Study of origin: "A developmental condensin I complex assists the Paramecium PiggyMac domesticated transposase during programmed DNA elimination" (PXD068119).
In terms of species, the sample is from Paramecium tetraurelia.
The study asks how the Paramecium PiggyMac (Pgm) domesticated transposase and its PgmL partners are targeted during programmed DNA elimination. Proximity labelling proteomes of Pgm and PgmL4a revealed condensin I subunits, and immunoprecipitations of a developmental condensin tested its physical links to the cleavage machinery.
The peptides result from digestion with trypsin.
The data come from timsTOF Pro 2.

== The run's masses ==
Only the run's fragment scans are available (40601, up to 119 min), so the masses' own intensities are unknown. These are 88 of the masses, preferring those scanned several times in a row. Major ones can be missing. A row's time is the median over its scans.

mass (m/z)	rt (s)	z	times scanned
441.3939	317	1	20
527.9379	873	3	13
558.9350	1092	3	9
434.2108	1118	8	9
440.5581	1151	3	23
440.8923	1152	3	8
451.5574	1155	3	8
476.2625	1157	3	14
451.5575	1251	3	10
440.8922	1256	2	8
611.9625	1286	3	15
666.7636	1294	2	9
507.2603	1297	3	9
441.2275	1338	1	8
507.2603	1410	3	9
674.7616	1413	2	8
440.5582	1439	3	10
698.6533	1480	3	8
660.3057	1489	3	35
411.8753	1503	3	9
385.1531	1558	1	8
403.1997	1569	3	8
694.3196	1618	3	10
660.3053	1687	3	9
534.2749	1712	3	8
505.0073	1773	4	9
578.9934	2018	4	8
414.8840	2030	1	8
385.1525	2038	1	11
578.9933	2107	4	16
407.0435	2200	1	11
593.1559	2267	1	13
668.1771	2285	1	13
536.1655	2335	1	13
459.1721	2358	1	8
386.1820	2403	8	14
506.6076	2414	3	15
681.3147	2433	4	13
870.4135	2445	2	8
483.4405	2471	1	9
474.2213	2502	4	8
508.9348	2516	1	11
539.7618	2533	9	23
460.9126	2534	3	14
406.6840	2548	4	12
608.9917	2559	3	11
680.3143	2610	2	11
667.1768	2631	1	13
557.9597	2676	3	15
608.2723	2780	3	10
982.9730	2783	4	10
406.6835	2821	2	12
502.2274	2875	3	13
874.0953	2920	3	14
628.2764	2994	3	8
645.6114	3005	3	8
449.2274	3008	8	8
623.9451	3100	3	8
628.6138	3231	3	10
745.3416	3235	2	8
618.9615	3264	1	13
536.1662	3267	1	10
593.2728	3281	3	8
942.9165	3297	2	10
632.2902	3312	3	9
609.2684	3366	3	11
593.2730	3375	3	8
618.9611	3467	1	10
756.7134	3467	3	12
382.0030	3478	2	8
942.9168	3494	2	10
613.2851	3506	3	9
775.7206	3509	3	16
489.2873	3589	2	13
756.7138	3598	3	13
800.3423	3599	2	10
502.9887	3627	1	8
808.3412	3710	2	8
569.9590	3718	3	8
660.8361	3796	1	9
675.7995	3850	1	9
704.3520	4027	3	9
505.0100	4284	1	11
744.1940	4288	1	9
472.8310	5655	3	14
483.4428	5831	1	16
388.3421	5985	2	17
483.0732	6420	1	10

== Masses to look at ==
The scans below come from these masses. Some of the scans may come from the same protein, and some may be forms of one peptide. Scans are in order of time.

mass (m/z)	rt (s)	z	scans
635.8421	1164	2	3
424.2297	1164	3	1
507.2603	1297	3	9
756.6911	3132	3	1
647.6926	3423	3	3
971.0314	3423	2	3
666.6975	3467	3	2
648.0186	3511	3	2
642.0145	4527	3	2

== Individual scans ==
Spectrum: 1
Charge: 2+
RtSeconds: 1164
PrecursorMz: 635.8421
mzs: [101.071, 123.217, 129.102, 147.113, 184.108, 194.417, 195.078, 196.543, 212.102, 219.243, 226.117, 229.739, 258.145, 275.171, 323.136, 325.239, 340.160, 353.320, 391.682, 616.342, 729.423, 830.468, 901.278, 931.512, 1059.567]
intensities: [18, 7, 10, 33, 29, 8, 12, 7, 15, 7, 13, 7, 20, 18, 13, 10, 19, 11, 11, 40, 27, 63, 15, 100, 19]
Suggested sequence: NPQTTLNQVQK 99%
From: PiggyBac transposable element-derived protein domain-containing protein (GSPATT00012475001, A0D1N4)
Interpreted peaks: 101.071 -> imm Q, 129.102 -> y1-H2O, 147.113 -> y1, 184.108 -> a2, 195.078 -> b2-NH3, 212.102 -> b2, 226.117 -> internal PQ, 258.145 -> y2-NH3, 275.171 -> y2, 323.136 -> b3-NH3, 340.160 -> b3, 616.342 -> y5, 729.423 -> y6, 830.468 -> y7, 931.512 -> y8, 1059.567 -> y9

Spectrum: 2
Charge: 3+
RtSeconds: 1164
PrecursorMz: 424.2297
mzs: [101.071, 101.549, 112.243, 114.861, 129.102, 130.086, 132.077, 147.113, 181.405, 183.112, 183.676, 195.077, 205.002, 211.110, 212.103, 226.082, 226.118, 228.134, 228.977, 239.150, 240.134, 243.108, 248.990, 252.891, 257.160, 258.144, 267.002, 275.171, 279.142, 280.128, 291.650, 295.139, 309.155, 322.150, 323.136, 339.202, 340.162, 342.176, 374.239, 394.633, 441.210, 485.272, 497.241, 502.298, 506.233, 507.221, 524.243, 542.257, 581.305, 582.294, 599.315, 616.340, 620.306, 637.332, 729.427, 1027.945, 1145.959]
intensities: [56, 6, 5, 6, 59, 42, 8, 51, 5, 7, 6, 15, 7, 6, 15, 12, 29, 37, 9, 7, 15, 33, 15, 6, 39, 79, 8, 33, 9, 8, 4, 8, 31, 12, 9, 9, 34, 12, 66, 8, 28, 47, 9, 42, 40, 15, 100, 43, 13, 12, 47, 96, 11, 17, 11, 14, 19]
The same neutral mass as scan 1, in a different charge state and at about the same time. The peaks in common include scan 1's b2, b3, y1, y2, y5 and y6.
Suggested sequence: NPQTTLNQVQK 95%
From: PiggyBac transposable element-derived protein domain-containing protein (GSPATT00012475001, A0D1N4)
Interpreted peaks: 101.071 -> imm Q, 129.102 -> y1-H2O, 130.086 -> y1-NH3, 147.113 -> y1, 195.077 -> b2-NH3, 212.103 -> b2, 226.118 -> internal PQ, 228.134 -> internal LN, 243.108 -> internal NQ, 257.160 -> y2-H2O, 258.144 -> y2-NH3, 275.171 -> y2, 322.150 -> b3-H2O, 323.136 -> b3-NH3, 340.162 -> b3, 342.176 -> internal NQV, 374.239 -> y3, 441.210 -> b4, 485.272 -> y4-NH3, 502.298 -> y4, 524.243 -> b5-H2O, 542.257 -> b5, 599.315 -> y5-NH3, 616.340 -> y5, 637.332 -> b6-H2O, 729.427 -> y6

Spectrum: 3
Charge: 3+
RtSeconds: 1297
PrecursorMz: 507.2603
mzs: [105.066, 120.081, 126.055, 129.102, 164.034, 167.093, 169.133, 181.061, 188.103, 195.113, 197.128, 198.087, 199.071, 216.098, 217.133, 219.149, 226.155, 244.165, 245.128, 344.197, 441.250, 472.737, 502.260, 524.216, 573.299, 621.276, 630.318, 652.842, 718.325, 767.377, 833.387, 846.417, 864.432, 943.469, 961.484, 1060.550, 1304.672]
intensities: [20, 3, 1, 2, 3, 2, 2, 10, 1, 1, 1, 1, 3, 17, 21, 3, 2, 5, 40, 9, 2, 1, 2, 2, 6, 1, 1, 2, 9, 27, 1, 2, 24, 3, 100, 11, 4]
Suggested sequence: SQPFVPPH[+57.0215]AGSNPK 75%; alternatively another sequence or form 25%
From: PiggyBac transposable element-derived protein domain-containing protein (GSPATT00012475001, A0D1N4), if the peptide is right
Interpreted peaks: 120.081 -> imm F, 129.102 -> y1-H2O, 169.133 -> internal VP-CO, 188.103 -> a2, 195.113 -> internal PP, 197.128 -> internal VP, 198.087 -> b2-H2O, 199.071 -> b2-NH3, 216.098 -> b2, 217.133 -> internal PF-CO, 226.155 -> y2-H2O, 244.165 -> y2, 245.128 -> internal PF, 344.197 -> internal PFV, 441.250 -> internal PFVP, 472.737 -> y9-NH3²⁺, 502.260 -> y5, 573.299 -> y6, 621.276 -> internal PH[+57.0215]AGSN, 652.842 -> y12²⁺, 767.377 -> y7, 846.417 -> y8-H2O, 864.432 -> y8, 943.469 -> y9-H2O, 961.484 -> y9, 1060.550 -> y10, 1304.672 -> y12

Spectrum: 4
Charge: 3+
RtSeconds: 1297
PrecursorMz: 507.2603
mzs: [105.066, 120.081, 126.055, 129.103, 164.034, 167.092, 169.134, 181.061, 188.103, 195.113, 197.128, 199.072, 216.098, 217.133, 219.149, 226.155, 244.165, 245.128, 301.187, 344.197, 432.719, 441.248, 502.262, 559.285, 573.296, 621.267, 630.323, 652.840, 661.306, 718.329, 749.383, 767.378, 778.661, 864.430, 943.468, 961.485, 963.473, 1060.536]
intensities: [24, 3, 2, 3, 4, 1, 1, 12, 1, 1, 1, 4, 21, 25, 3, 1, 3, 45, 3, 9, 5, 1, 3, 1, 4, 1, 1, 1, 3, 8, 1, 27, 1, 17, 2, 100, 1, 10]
Suggested sequence: SQPFVPPH[+57.0215]AGSNPK 70%; alternatively another sequence or form 30%
From: PiggyBac transposable element-derived protein domain-containing protein (GSPATT00012475001, A0D1N4), if the peptide is right
Interpreted peaks: 120.081 -> imm F, 129.103 -> y1-H2O, 169.134 -> internal VP-CO, 188.103 -> a2, 195.113 -> internal PP, 197.128 -> internal VP, 199.072 -> b2-NH3, 216.098 -> b2, 217.133 -> internal PF-CO, 226.155 -> y2-H2O, 244.165 -> y2, 245.128 -> internal PF, 344.197 -> internal PFV, 432.719 -> y8²⁺, 441.248 -> internal PFVP, 502.262 -> y5, 559.285 -> b5, 573.296 -> y6, 652.840 -> y12²⁺, 767.378 -> y7, 864.430 -> y8, 943.468 -> y9-H2O, 961.485 -> y9

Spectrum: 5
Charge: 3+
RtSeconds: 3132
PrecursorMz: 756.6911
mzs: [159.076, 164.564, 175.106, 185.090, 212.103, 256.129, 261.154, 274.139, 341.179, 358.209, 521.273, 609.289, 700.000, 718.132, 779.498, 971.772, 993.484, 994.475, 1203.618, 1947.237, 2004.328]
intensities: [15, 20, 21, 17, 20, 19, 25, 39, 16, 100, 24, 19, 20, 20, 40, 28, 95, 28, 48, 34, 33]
Suggested sequence: TTAVQESSNM[+15.9949]PLGTGAWYPNK 90%
From: PiggyBac transposable element-derived protein domain-containing protein (GSPATT00012475001, A0D1N4)
Interpreted peaks: 159.076 -> internal GT, 175.106 -> a2, 185.090 -> b2-H2O, 212.103 -> internal PN, 256.129 -> b3-H2O, 261.154 -> y2, 274.139 -> b3, 341.179 -> y3-NH3, 358.209 -> y3, 521.273 -> y4, 993.484 -> y9, 1203.618 -> y11

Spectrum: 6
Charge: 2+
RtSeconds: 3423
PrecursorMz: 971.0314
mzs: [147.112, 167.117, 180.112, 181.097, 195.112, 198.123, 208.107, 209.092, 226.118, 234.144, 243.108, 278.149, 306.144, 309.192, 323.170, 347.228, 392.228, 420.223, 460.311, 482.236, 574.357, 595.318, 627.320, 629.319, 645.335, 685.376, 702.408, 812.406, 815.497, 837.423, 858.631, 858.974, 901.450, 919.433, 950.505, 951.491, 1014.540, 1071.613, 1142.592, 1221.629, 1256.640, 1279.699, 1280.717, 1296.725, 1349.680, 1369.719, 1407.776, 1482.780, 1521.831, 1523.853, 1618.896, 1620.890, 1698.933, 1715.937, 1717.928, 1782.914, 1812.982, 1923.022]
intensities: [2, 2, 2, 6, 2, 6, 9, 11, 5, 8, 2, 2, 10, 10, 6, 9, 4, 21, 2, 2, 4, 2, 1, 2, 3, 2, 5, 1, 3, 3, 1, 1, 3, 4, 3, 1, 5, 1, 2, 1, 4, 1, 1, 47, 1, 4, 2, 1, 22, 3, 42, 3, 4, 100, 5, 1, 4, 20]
Suggested sequence: QPPPPQPQQQIQNILSK 99%
From: PiggyBac transposable element-derived protein domain-containing protein (GSPATT00012475001, A0D1N4)
Interpreted peaks: 147.112 -> y1, 167.117 -> internal PP-CO, 195.112 -> internal PP, 198.123 -> a2, 208.107 -> b2-H2O, 209.092 -> b2-NH3, 226.118 -> b2, 234.144 -> y2, 243.108 -> internal QN, 306.144 -> b3-NH3, 323.170 -> b3, 347.228 -> y3, 392.228 -> a4, 420.223 -> b4, 460.311 -> y4, 482.236 -> internal QPQQ, 574.357 -> y5, 595.318 -> internal PQQQI, 627.320 -> b6-H2O, 645.335 -> b6, 702.408 -> y6, 815.497 -> y7, 1071.613 -> y9, 1221.629 -> b11-H2O, 1279.699 -> y11-NH3, 1296.725 -> y11, 1349.680 -> b12-H2O, 1521.831 -> y13, 1618.896 -> y14, 1715.937 -> y15, 1812.982 -> y16

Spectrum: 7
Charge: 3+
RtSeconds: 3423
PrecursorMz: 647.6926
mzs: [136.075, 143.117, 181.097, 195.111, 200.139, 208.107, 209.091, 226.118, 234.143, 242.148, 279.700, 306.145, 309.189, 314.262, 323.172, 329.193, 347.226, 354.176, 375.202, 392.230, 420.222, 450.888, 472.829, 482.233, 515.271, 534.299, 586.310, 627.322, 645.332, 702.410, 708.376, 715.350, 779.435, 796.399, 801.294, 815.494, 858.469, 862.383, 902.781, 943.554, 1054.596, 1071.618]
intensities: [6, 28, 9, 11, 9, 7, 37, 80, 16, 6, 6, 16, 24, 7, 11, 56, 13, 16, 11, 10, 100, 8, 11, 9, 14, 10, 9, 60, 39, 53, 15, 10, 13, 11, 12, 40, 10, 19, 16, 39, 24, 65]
Same neutral mass as scan 6, at another charge and at about the same time. The peaks in common include scan 6's b3, b4, b6, y2, y3, y6, y7 and y9.
Suggested sequence: QPPPPQPQQQIQNILSK 98%
From: PiggyBac transposable element-derived protein domain-containing protein (GSPATT00012475001, A0D1N4)
Interpreted peaks: 195.111 -> internal PP, 208.107 -> b2-H2O, 209.091 -> b2-NH3, 226.118 -> b2, 234.143 -> y2, 242.148 -> internal QI, 306.145 -> b3-NH3, 323.172 -> b3, 347.226 -> y3, 354.176 -> internal QPQ, 392.230 -> a4, 420.222 -> b4, 482.233 -> internal QPQQ, 627.322 -> b6-H2O, 645.332 -> b6, 702.410 -> y6, 815.494 -> y7, 858.469 -> y15²⁺, 943.554 -> y8, 1054.596 -> y9-NH3, 1071.618 -> y9

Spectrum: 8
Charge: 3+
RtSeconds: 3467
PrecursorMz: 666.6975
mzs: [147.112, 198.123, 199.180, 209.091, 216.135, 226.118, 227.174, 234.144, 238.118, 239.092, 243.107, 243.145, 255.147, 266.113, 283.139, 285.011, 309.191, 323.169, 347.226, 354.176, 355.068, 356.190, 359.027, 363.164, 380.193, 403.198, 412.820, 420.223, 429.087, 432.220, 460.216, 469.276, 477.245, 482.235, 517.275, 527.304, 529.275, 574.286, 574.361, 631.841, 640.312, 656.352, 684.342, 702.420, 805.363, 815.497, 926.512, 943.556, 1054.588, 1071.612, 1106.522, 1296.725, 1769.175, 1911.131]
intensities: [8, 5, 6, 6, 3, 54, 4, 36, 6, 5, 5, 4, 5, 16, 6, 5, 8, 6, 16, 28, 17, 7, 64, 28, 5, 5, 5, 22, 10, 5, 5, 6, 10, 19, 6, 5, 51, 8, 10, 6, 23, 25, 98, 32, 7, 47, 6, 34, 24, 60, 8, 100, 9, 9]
Compared with scan 7, the neutral mass is about 57.01 Da heavier. Recurring here: that scan's y2, y3, y6, y7, y8 and y9. Moved by the same mass: scan 7's b2 to 283.139, b3 to 380.193, b4 to 477.245.
Suggested sequence: [+57.0215]-QPPPPQPQQQIQNILSK 60%; alternatively another sequence or form 40%
From: PiggyBac transposable element-derived protein domain-containing protein (GSPATT00012475001, A0D1N4), if the peptide is right
Interpreted peaks: 147.112 -> y1, 198.123 -> internal PQ-CO, 199.180 -> internal IL-CO, 216.135 -> y2-H2O, 226.118 -> internal PQ, 227.174 -> internal IL, 234.144 -> y2, 243.107 -> internal QN, 255.147 -> a2, 266.113 -> b2-NH3, 283.139 -> b2, 323.169 -> internal PPQ, 347.226 -> y3, 354.176 -> internal QPQ, 356.190 -> internal IQN, 363.164 -> b3-NH3, 380.193 -> b3, 420.223 -> internal PPPQ, 460.216 -> b4-NH3, 469.276 -> internal IQNI, 477.245 -> b4, 482.235 -> internal QPQQ, 517.275 -> internal PPPPQ, 527.304 -> y9-H2O²⁺, 574.361 -> y5, 684.342 -> b6-H2O, 702.420 -> y6, 815.497 -> y7, 943.556 -> y8, 1054.588 -> y9-NH3, 1071.612 -> y9, 1296.725 -> y11

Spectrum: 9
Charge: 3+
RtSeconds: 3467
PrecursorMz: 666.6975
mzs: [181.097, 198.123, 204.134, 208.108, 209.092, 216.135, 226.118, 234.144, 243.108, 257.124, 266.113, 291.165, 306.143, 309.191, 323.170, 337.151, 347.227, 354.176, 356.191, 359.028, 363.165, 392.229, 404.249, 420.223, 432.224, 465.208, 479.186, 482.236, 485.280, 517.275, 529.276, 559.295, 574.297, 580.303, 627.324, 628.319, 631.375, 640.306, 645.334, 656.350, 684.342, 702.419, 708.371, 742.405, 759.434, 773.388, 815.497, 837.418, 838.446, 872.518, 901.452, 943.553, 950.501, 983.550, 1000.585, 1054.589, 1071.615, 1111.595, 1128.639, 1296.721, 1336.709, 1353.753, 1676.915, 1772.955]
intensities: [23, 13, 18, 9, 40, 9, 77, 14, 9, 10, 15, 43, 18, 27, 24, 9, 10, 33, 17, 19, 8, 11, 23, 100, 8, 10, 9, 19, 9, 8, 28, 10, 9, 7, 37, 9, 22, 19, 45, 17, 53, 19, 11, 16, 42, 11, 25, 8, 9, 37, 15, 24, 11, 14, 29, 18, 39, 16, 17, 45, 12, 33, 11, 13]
Suggested sequence: unassigned

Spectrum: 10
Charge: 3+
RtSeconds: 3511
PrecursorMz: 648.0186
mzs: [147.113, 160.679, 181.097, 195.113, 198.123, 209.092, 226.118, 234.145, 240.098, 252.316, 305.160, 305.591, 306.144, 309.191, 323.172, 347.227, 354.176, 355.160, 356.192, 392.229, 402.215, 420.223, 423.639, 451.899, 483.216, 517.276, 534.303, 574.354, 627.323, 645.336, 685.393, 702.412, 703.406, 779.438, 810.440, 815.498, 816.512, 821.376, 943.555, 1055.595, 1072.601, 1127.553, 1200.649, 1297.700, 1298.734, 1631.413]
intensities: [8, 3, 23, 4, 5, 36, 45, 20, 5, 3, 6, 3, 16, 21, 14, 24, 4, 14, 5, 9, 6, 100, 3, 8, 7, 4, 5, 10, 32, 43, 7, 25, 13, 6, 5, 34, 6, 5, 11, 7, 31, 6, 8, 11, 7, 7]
Against scan 7, this peptide measures about 0.98 Da heavier. Recurring here: scan 7's b3, b4, b6, y2, y3, y6, y7 and y8. Moved by the same mass: scan 7's y9 to 1072.601.
Suggested sequence: QPPPPQPQQ[+0.9840]QIQNILSK 85%; alternatively QPPPPQPQ[+0.9840]QQIQNILSK 10%
From: PiggyBac transposable element-derived protein domain-containing protein (GSPATT00012475001, A0D1N4)
Interpreted peaks for the first candidate: 147.113 -> y1, 195.113 -> internal PP, 198.123 -> a2, 209.092 -> b2-NH3, 226.118 -> b2, 234.145 -> y2, 305.160 -> b3-H2O, 306.144 -> b3-NH3, 323.172 -> b3, 347.227 -> y3, 354.176 -> internal QPQ, 355.160 -> internal PQQ[+0.9840], 356.192 -> internal IQN, 392.229 -> a4, 402.215 -> b4-H2O, 420.223 -> b4, 483.216 -> internal QPQQ[+0.9840], 517.276 -> b5, 574.354 -> y5, 627.323 -> b6-H2O, 645.336 -> b6, 685.393 -> y6-NH3, 702.412 -> y6, 810.440 -> y14²⁺, 815.498 -> y7, 943.555 -> y8, 1072.601 -> y9, 1127.553 -> b10, 1200.649 -> y10, 1297.700 -> y11

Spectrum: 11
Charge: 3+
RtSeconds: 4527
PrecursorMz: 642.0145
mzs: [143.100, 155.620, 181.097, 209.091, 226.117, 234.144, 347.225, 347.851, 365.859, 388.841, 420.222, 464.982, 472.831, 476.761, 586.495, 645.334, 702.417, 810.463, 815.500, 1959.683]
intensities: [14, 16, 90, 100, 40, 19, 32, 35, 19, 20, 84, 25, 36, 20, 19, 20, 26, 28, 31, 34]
Relative to scan 6, this peptide measures about 17.03 Da lighter. Shared peaks include that scan's y2, y3, y6 and y7. Shifted by that mass: that scan's b2 to 209.091.
Suggested sequence: [-17.0265]-QPPPPQPQQQIQNILSK 90%
From: PiggyBac transposable element-derived protein domain-containing protein (GSPATT00012475001, A0D1N4)
Interpreted peaks: 181.097 -> a2, 209.091 -> b2, 226.117 -> internal PQ, 234.144 -> y2, 347.225 -> y3, 420.222 -> internal PPPQ, 645.334 -> internal PPPQPQ, 702.417 -> y6, 815.500 -> y7

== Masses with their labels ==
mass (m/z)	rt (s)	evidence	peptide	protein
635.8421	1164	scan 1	NPQTTLNQVQK	PiggyBac transposable element-derived protein domain-containing protein (A0D1N4)
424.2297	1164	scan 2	NPQTTLNQVQK	PiggyBac transposable element-derived protein domain-containing protein (A0D1N4)
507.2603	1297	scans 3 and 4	SQPFVPPH[+57.0215]AGSNPK (uncertain)	PiggyBac transposable element-derived protein domain-containing protein (A0D1N4), if the peptide is right
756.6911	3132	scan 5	TTAVQESSNM[+15.9949]PLGTGAWYPNK	PiggyBac transposable element-derived protein domain-containing protein (A0D1N4)
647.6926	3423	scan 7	QPPPPQPQQQIQNILSK	PiggyBac transposable element-derived protein domain-containing protein (A0D1N4)
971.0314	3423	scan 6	QPPPPQPQQQIQNILSK	PiggyBac transposable element-derived protein domain-containing protein (A0D1N4)
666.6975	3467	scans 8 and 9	[+57.0215]-QPPPPQPQQQIQNILSK (uncertain)	PiggyBac transposable element-derived protein domain-containing protein (A0D1N4), if the peptide is right
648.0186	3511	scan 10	QPPPPQPQQ[+0.9840]QIQNILSK (site uncertain)	PiggyBac transposable element-derived protein domain-containing protein (A0D1N4)
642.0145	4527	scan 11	[-17.0265]-QPPPPQPQQQIQNILSK	PiggyBac transposable element-derived protein domain-containing protein (A0D1N4)

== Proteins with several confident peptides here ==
- Scans 1, 2, 5, 6, 7, 10 and 11: 3 peptides of PiggyBac transposable element-derived protein domain-containing protein (GSPATT00012475001, A0D1N4). These scans cover residues 148-158, 244-260 and 277-297 of its 1085 residues. Scans 3, 4 and 8 may belong here too.